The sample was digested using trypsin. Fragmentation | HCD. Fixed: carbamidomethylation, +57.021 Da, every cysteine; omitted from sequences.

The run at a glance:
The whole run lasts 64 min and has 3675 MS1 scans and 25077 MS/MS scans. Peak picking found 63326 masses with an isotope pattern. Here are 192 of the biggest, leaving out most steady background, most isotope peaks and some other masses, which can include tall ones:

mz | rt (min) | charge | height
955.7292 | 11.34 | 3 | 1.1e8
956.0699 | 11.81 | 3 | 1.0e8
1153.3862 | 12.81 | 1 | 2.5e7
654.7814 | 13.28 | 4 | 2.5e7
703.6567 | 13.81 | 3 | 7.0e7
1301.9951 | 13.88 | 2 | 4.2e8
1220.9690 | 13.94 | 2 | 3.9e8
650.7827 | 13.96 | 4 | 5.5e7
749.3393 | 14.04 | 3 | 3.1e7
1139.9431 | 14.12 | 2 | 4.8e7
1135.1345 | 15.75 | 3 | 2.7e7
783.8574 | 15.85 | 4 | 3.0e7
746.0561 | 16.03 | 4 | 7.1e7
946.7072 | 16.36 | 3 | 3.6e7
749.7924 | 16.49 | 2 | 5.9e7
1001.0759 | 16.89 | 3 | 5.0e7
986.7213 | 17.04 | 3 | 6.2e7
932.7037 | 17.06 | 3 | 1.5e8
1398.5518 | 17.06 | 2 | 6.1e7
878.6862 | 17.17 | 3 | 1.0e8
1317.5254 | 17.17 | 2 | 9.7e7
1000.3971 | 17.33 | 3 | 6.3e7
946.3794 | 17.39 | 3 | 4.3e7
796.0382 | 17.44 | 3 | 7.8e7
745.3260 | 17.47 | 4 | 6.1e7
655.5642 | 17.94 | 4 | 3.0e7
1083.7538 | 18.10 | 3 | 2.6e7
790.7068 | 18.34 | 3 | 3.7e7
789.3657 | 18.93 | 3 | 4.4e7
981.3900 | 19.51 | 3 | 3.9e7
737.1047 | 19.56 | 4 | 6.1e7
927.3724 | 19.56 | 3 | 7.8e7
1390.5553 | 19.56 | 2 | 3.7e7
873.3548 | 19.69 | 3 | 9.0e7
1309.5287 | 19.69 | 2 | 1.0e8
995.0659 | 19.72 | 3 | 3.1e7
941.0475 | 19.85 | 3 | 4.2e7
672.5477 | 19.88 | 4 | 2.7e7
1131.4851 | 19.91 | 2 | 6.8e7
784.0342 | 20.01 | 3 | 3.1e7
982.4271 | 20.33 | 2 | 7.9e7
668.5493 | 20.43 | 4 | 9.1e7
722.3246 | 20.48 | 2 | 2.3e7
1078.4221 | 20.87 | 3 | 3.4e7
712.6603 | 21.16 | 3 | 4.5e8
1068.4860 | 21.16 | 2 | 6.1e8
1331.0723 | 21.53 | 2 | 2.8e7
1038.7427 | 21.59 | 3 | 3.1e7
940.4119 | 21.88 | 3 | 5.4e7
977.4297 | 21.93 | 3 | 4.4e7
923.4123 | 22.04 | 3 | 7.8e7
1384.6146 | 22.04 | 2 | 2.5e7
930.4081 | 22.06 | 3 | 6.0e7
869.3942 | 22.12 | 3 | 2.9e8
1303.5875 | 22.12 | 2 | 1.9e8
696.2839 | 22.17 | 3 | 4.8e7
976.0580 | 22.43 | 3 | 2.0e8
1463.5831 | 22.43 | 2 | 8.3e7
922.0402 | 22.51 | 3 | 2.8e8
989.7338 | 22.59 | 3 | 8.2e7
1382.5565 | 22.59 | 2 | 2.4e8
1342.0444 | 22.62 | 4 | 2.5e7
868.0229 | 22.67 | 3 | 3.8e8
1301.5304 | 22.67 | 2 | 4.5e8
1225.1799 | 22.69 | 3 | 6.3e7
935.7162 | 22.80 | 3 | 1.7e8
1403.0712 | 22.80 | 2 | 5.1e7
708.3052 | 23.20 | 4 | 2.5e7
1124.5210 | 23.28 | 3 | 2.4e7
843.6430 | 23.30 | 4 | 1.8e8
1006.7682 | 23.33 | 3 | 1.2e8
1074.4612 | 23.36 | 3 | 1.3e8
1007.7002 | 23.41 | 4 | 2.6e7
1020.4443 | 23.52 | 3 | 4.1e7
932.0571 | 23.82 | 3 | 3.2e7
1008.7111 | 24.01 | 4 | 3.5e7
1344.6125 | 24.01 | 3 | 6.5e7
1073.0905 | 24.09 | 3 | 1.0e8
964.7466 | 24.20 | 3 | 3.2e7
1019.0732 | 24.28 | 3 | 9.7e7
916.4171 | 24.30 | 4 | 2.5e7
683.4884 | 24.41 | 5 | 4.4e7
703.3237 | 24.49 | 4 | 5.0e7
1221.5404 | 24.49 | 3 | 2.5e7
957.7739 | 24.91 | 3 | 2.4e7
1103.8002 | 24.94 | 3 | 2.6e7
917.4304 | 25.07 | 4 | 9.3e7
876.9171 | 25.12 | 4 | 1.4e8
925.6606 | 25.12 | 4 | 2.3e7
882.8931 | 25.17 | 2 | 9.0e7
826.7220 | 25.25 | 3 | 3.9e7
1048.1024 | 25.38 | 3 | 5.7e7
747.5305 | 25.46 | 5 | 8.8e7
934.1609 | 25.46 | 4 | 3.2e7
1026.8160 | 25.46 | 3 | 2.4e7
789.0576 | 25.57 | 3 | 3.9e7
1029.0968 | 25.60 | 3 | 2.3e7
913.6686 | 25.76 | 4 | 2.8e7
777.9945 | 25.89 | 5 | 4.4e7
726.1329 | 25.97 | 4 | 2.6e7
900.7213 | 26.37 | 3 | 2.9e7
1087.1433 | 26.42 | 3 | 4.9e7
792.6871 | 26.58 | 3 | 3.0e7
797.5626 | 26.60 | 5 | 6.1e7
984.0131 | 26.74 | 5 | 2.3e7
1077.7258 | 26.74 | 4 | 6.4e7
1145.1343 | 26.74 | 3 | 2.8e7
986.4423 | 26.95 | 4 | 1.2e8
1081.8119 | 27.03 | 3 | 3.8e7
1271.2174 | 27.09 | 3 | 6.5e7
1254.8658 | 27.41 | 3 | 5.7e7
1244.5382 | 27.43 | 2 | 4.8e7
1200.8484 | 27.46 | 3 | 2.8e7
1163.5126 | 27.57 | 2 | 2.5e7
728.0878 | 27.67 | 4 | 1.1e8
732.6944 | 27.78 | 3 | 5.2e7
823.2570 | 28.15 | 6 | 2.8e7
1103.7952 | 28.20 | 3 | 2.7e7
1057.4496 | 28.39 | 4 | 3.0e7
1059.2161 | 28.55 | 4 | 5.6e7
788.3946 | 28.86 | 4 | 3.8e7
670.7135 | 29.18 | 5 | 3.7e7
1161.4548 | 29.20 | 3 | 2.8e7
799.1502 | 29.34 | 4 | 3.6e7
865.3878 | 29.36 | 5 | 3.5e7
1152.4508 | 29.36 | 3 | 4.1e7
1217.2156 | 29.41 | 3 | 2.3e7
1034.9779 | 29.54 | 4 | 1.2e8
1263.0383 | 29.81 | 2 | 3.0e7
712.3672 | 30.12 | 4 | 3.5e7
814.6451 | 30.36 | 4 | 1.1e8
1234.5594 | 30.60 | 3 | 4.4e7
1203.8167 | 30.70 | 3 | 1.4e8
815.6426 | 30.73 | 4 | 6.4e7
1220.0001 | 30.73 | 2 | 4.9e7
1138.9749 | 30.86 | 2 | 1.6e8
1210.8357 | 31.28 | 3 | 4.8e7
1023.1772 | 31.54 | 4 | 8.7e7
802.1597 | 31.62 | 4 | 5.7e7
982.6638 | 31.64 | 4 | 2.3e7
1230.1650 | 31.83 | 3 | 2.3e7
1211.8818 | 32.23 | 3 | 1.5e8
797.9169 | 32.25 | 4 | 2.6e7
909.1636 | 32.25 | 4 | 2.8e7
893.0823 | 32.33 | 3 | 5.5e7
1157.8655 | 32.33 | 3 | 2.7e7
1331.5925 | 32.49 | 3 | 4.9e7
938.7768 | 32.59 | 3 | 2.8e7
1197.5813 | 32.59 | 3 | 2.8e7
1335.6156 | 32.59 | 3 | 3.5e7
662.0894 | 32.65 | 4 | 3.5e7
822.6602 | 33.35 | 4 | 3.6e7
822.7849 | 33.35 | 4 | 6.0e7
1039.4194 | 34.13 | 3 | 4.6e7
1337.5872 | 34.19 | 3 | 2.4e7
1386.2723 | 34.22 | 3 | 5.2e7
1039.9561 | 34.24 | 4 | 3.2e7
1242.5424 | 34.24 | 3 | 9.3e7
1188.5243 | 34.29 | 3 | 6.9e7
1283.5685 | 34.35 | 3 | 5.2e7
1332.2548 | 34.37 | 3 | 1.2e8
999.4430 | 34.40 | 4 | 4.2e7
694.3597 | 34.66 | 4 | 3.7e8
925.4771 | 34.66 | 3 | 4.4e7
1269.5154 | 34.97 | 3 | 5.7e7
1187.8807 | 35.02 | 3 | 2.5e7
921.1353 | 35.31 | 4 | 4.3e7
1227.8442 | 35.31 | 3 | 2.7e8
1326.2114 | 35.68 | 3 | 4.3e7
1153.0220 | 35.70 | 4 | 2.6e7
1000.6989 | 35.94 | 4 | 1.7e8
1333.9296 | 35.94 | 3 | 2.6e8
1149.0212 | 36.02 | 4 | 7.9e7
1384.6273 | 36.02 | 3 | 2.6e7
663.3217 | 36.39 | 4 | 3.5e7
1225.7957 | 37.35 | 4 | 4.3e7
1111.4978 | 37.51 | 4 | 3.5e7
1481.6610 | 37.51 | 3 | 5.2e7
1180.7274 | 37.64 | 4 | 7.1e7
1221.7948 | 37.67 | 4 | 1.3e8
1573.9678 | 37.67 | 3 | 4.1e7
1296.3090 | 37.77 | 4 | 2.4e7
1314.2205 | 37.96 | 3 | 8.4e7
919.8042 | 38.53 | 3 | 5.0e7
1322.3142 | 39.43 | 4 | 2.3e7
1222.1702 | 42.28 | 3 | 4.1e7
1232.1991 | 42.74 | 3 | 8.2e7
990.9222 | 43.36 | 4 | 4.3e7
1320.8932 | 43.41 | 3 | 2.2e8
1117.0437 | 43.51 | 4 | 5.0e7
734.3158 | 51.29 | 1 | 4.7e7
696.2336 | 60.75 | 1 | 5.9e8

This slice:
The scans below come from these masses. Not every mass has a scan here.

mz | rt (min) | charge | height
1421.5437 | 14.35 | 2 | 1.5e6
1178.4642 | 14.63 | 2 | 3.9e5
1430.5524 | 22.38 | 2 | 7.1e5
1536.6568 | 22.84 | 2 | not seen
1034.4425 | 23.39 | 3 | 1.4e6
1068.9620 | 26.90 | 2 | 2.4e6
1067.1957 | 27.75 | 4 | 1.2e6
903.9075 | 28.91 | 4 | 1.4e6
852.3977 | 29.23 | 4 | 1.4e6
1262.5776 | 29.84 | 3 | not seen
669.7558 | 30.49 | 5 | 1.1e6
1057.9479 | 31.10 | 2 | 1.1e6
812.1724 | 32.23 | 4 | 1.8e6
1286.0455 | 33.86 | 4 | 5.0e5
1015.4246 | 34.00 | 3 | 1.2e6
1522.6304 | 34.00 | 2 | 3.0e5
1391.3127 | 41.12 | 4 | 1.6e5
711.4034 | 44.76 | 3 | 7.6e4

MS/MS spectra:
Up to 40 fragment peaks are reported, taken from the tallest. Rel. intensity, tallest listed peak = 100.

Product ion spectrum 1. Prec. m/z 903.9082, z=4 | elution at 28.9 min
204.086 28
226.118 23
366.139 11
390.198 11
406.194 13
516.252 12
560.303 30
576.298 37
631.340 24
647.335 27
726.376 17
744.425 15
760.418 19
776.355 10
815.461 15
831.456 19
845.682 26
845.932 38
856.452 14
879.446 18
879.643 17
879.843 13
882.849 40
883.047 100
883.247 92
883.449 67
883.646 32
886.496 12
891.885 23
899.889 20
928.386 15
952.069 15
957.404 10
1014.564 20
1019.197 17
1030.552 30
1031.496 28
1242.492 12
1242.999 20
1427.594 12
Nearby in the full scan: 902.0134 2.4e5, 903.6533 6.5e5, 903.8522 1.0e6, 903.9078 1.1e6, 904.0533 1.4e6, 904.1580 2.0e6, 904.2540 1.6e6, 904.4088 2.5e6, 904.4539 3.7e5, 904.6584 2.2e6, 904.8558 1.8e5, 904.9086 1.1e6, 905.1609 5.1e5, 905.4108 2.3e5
Identified fragments: 390.20 = y_4; 560.30 = y_6 +GI; 631.34 = y_7 +A; 744.43 = y_8 +I; 815.46 = y_9 +A; 886.50 = y_10 +A; 1014.56 = y_12 +GA; 891.89 = b_20(2+)
Likeliest peptide: GSEGSP[Oxidation]GHPGQP[Oxidation]GPP[Oxidation]GPP[Oxidation]GAP[Oxidation]GP[Oxidation]CCGGVGAAAIAGIGGEK (prob. 0.10) or GSEGSP[Oxidation]GHP[Oxidation]GQP[Oxidation]GPP[Oxidation]GPPGAP[Oxidation]GP[Oxidation]CCGGVGAAAIAGIGGEK (prob. 0.10) or GSEGSP[Oxidation]GHP[Oxidation]GQP[Oxidation]GP[Oxidation]P[Oxidation]GPPGAP[Oxidation]GPCCGGVGAAAIAGIGGEK (prob. 0.05) or GSEGSP[Oxidation]GHPGQP[Oxidation]GP[Oxidation]P[Oxidation]GPP[Oxidation]GAP[Oxidation]GPCCGGVGAAAIAGIGGEK (prob. 0.05)

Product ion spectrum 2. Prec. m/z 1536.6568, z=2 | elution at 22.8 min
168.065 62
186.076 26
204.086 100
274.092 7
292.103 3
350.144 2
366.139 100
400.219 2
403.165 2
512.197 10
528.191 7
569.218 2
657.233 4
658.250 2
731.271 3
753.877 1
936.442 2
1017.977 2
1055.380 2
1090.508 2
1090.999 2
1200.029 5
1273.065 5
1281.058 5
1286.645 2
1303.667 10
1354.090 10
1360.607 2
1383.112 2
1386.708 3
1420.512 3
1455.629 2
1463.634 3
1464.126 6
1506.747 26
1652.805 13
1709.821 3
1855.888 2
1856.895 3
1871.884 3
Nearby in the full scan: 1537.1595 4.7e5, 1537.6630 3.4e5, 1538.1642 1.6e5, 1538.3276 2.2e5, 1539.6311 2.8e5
Identified fragments: no assignments
Likeliest peptide: not identified

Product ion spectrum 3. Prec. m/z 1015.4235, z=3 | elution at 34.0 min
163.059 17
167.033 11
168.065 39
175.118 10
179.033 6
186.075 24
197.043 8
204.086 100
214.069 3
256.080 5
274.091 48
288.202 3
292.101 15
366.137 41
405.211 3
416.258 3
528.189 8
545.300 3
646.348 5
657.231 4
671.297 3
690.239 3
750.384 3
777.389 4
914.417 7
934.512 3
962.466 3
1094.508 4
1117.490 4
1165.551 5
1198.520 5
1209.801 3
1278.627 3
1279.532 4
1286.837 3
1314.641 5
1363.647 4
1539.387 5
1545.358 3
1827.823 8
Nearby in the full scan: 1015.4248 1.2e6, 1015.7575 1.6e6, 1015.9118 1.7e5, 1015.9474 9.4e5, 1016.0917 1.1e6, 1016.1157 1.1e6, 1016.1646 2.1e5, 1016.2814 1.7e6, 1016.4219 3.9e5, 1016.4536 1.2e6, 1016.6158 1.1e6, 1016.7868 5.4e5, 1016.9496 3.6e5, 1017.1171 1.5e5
Identified fragments: 175.12 = y_1 +R; 288.20 = y_2 +I; 416.26 = y_3 +Q; 545.30 = y_4 +E; 646.35 = y_5 +T; 777.39 = y_6 +M; 962.47 = y_8 +AN; 168.07 = oxonium HexNAc-2H2O; 186.08 = oxonium HexNAc-H2O; 204.09 = oxonium HexNAc; 366.14 = oxonium HexHexNAc; 528.19 = oxonium Hex2HexNAc; 914.42 = Y0(2+); 1117.49 = Y2(2+); 1198.52 = Y3(2+); 1827.82 = Y0
Likeliest peptide: GTFTDCALANMTEQIR carrying about 1216 Da of N-glycan of unsettled composition (prob. 0.90)

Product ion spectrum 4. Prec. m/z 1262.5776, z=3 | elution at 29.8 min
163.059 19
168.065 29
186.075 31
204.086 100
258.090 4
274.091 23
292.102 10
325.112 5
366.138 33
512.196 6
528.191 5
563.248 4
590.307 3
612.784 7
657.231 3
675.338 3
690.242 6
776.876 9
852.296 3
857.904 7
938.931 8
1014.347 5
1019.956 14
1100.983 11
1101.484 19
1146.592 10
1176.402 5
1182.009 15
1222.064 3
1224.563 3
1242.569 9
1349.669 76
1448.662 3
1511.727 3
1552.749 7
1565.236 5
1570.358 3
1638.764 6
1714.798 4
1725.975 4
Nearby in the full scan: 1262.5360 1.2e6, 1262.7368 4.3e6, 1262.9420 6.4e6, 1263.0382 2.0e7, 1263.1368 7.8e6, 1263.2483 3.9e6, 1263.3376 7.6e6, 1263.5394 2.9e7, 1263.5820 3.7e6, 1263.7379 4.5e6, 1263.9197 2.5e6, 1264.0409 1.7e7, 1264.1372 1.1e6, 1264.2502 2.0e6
Identified fragments: no assignments
Likeliest peptide: none found

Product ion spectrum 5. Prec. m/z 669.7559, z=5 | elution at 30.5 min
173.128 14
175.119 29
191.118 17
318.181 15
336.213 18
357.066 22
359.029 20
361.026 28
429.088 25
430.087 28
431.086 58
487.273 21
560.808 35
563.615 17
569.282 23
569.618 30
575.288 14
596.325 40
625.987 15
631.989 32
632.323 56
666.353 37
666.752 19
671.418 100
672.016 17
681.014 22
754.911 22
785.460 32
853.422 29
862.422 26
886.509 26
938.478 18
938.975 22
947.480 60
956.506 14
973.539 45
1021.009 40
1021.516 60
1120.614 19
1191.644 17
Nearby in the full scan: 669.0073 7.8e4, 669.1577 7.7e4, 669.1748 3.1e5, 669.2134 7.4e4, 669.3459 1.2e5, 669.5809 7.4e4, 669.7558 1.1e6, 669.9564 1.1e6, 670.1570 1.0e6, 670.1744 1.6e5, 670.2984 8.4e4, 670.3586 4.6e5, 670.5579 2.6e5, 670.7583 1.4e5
Identified fragments: 175.12 = y_1 +R; 671.42 = y_6; 336.21 = y_6(2+); 785.46 = y_7 +N; 886.51 = y_8 +T; 973.54 = y_9 +S; 487.27 = y_9(2+); 1120.61 = y_10 +F; 560.81 = y_10(2+); 1191.64 = y_11 +A; 596.33 = y_11(2+); 754.91 = y_14(2+) +GFI; 862.42 = b_16(2+); 575.29 = b_16(3+); 947.48 = b_18(2+) +IG; 631.99 = b_18(3+); 1021.01 = b_19(2+) +F; 681.01 = b_19(3+); 938.48 = b_8-H2O; 853.42 = b_16-H2O(2+); 938.98 = b_18-NH3(2+); 666.35 = precursor-NH3(5+); 318.18 = internal-IGF; 632.32 = b_18(3+) iso1; 1021.52 = b_19(2+) iso1
Likeliest peptide: TGQKQLHYVGHSQGTTIGFIAFSTNPSLAKR (prob. 0.90)

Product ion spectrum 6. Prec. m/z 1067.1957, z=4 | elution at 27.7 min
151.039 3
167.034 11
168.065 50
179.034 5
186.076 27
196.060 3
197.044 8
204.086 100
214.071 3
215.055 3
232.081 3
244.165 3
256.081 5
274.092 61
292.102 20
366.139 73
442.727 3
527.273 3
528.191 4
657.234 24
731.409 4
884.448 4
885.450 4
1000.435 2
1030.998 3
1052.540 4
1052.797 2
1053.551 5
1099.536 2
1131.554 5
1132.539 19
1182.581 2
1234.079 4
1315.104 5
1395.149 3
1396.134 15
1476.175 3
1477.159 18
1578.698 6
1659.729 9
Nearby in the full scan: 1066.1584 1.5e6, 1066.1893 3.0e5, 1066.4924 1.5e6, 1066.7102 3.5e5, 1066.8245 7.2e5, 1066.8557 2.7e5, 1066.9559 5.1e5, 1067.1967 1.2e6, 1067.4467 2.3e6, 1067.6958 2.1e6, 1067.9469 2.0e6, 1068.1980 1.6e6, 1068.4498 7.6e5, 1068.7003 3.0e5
Identified fragments: no assignments
Likeliest peptide: no reliable match

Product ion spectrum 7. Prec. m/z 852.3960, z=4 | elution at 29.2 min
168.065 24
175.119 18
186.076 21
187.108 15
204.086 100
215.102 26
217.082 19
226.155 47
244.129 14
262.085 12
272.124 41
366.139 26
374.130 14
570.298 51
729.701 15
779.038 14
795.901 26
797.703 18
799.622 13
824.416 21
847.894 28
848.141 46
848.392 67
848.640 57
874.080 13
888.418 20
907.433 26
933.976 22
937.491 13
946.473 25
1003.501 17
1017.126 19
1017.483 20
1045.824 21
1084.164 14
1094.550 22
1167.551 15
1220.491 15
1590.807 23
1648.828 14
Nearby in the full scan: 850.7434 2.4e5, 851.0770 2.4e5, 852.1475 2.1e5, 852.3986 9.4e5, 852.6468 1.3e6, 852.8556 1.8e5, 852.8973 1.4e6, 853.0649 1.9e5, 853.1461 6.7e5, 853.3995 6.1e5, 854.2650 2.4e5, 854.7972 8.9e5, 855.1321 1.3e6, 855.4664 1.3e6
Identified fragments: no assignments
Likeliest peptide: unassigned

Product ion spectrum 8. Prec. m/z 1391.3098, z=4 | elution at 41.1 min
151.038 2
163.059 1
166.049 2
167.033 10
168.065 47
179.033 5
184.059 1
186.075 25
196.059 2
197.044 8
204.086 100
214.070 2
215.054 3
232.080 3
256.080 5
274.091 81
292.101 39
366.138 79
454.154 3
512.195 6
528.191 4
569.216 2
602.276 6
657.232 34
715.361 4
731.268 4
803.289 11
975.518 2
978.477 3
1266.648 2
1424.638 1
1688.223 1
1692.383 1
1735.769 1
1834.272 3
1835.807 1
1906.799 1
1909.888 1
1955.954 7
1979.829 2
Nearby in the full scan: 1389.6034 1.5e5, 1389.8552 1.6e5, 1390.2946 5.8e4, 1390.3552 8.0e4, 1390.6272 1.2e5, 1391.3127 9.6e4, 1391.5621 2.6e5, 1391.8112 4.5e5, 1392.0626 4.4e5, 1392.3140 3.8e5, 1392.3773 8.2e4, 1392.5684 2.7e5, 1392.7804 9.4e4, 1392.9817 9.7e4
Identified fragments: no assignments
Likeliest peptide: no reliable match

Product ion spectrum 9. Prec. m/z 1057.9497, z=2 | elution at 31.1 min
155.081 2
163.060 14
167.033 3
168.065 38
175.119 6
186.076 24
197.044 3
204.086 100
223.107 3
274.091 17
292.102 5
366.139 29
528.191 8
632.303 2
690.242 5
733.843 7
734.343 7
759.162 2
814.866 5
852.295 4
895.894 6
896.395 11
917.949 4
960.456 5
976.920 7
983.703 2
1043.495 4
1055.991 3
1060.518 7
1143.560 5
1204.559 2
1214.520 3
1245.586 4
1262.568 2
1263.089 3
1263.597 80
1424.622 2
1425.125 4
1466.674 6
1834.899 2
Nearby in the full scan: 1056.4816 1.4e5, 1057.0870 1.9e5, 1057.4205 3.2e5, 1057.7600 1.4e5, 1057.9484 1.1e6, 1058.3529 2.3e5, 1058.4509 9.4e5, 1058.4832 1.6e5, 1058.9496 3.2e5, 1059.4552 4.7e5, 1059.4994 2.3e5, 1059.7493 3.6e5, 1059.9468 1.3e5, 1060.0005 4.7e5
Identified fragments: no assignments
Likeliest peptide: unassigned

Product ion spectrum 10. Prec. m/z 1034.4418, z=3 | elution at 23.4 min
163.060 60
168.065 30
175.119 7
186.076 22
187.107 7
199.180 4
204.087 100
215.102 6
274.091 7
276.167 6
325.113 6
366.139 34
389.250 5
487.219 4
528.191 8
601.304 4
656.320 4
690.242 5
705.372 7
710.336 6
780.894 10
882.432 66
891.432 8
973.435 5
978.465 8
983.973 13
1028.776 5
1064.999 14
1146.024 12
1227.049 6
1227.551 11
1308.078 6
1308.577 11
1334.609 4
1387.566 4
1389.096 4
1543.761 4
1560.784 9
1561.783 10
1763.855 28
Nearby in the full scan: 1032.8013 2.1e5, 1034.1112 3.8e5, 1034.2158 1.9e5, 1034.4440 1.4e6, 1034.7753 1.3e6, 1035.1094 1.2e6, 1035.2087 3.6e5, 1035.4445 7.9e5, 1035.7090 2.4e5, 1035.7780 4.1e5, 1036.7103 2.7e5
Identified fragments: 175.12 = y_1 +R; 1387.57 = y_28(2+); 215.10 = b_2 +DV; 187.11 = a_2; 1028.78 = precursor-NH3(3+)
Likeliest peptide: DVLSCTGTSNSASAN[Deamidated]SSGGSCPSSHSSLTER (prob. 0.15) or DVLSCTGTSN[Deamidated]SASANSSGGSCPSSHSSLTER (prob. 0.15) or DVLSCTGTSNSASANSSGGSCPSSHSSLTER via the M+1 peak (prob. 0.10) or RCQRSAMCCPGTVCVNDVCTAVENTR (prob. 0.05)

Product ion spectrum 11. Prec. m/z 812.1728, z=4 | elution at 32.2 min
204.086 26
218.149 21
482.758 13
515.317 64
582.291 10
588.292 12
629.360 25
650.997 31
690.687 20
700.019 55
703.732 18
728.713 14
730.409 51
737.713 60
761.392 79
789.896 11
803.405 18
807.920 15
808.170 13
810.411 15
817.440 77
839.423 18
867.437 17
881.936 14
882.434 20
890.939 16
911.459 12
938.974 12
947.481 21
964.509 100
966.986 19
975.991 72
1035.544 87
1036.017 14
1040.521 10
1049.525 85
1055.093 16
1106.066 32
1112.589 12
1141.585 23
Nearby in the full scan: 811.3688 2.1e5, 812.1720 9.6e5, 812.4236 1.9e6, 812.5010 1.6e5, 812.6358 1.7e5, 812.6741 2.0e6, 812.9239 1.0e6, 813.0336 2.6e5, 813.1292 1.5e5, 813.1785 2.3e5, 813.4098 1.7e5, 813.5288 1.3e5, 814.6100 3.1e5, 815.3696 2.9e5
Identified fragments: 1035.54 = y_9; 1141.59 = y_21(2+); 761.39 = y_21(3+); 964.51 = b_10; 1049.53 = b_21(2+); 1106.07 = b_22(2+) +L; 947.48 = b_10-NH3; 1040.52 = b_21-H2O(2+); 807.92 = precursor-NH3(4+); 808.17 = precursor-NH3(4+) iso1
Likeliest peptide: QSLTPVPSGPGPSLPEPHGVYLRM[Oxidation]FPGEVAL (prob. 0.60)

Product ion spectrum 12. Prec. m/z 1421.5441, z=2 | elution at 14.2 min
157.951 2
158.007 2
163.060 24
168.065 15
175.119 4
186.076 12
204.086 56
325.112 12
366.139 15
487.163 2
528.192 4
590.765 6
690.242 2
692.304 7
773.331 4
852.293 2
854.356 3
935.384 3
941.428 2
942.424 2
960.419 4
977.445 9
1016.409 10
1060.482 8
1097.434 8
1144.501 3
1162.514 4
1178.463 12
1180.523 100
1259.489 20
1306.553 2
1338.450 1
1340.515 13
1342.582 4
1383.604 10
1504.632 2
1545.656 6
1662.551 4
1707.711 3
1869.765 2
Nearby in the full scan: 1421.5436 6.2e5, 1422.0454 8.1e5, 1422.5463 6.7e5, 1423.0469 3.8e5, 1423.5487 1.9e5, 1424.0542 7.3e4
Identified fragments: no assignments
Likeliest peptide: unidentified

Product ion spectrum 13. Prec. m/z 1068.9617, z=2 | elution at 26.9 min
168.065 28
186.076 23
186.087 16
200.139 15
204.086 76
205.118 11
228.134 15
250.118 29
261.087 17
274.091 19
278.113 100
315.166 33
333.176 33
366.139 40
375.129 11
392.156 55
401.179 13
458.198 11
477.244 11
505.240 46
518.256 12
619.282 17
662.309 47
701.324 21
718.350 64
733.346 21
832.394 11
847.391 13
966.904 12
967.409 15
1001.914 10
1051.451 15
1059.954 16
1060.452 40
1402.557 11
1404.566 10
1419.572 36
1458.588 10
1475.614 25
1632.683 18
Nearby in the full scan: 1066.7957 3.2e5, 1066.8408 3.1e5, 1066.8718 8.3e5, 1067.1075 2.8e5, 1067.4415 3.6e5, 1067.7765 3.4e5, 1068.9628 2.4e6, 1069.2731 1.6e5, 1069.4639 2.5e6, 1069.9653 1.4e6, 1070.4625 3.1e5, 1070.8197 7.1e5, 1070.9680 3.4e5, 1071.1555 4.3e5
Identified fragments: 333.18 = y_3 +GEK; 662.31 = y_6 +EEA; 733.35 = y_7 +A; 832.39 = y_8 +V; 1404.57 = b_13; 1475.61 = b_14 +A; 315.17 = y_3-H2O; 1458.59 = b_14-NH3; 1059.95 = precursor-H2O(2+); 1060.45 = precursor-NH3(2+)
Likeliest peptide: DNETDQGSNSEKVAEEAGEK (prob. 0.60)

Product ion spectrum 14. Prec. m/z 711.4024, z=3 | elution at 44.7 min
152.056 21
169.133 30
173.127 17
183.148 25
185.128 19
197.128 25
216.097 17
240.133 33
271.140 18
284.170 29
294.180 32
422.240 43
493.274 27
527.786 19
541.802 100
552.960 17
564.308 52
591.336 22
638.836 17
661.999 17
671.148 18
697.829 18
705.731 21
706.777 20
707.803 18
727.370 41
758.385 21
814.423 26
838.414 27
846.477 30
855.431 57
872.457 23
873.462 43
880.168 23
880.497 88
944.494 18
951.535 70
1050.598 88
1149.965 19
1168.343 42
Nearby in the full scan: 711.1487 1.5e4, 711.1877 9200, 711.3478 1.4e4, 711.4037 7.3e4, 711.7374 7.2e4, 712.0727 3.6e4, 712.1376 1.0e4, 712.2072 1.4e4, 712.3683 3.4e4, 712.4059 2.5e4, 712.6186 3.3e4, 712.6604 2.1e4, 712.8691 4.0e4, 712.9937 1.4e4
Identified fragments: 284.17 = y_2 +HK; 880.50 = y_9; 951.54 = y_10 +A; 1050.60 = y_11 +V; 294.18 = b_3 +PPV; 422.24 = b_4 +Q; 493.27 = b_5 +A; 564.31 = b_6 +A; 727.37 = b_7 +Y; 855.43 = b_8 +Q; 541.80 = b_10(2+) +KV; 591.34 = b_11(2+) +V; 838.41 = b_8-NH3; 705.73 = precursor-NH3(3+); 169.13 = internal-PV-CO; 185.13 = internal-AL; 197.13 = internal-PV; 271.14 = internal-QAA
Likeliest peptide: PPVQAAYQKVVAGVANALAHK (prob. 0.99)

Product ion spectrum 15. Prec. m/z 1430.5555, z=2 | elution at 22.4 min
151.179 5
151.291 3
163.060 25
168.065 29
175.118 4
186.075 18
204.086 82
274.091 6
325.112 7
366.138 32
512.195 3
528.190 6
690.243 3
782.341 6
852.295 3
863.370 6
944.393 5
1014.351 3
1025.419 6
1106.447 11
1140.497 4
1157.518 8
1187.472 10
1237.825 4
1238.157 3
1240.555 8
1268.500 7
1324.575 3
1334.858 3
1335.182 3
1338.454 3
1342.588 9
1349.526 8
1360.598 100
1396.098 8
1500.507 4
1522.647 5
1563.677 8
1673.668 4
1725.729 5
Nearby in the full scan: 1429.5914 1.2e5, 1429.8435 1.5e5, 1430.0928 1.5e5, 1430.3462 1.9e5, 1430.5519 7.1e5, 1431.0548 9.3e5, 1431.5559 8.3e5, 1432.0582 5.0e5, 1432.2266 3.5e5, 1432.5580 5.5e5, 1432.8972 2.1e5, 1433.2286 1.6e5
Identified fragments: no assignments
Likeliest peptide: unknown

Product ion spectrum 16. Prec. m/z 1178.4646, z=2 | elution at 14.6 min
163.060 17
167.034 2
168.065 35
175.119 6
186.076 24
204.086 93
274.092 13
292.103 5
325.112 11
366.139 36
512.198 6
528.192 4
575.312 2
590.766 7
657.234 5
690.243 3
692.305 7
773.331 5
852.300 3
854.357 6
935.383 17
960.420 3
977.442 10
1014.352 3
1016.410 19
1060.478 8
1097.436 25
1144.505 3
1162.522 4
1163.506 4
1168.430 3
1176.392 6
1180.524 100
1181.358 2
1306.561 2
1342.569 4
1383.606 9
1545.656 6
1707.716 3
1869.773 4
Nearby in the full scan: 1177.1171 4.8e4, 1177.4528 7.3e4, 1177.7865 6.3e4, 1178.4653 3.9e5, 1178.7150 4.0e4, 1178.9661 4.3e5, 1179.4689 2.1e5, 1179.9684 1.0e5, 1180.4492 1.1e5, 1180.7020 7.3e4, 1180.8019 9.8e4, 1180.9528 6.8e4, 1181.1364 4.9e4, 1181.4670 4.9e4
Identified fragments: 175.12 = y_1 +R; 575.31 = y_5; 168.07 = oxonium HexNAc-2H2O; 186.08 = oxonium HexNAc-H2O; 204.09 = oxonium HexNAc; 366.14 = oxonium HexHexNAc; 528.19 = oxonium Hex2HexNAc; 590.77 = Y1(2+); 692.31 = Y2(2+); 773.33 = Y3(2+); 854.36 = Y4(2+); 935.38 = Y5(2+); 977.44 = Y0; 1180.52 = Y1; 1383.61 = Y2; 1545.66 = Y3; 1707.72 = Y4; 1869.77 = Y5
Likeliest peptide: CGANGTIER plus an N-glycan near 1378 Da; its composition is open (prob. 0.90)

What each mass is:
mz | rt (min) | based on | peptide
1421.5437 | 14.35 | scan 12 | no label
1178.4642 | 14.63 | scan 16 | CGANGTIER with an N-glycan of about 1378 Da, composition not settled
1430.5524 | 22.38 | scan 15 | no label
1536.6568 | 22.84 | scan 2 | no label
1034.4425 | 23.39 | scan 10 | DVLSCTGTSNSASAN[Deamidated]SSGGSCPSSHSSLTER (only a guess)
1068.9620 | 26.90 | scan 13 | DNETDQGSNSEKVAEEAGEK (uncertain)
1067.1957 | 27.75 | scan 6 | no label
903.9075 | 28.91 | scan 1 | GSEGSP[Oxidation]GHPGQP[Oxidation]GPP[Oxidation]GPP[Oxidation]GAP[Oxidation]GP[Oxidation]CCGGVGAAAIAGIGGEK (only a guess)
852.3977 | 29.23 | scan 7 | no label
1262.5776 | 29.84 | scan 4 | no label
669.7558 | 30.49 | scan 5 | TGQKQLHYVGHSQGTTIGFIAFSTNPSLAKR
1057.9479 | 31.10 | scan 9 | no label
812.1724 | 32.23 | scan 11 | QSLTPVPSGPGPSLPEPHGVYLRM[Oxidation]FPGEVAL (uncertain)
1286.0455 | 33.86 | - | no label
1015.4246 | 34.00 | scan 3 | GTFTDCALANMTEQIR, glycosylated (about 1216 Da of glycan, composition uncertain)
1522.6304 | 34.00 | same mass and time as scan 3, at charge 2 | GTFTDCALANMTEQIR plus an N-glycan near 1216 Da; its composition is open
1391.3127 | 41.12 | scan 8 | no label
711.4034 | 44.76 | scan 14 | PPVQAAYQKVVAGVANALAHK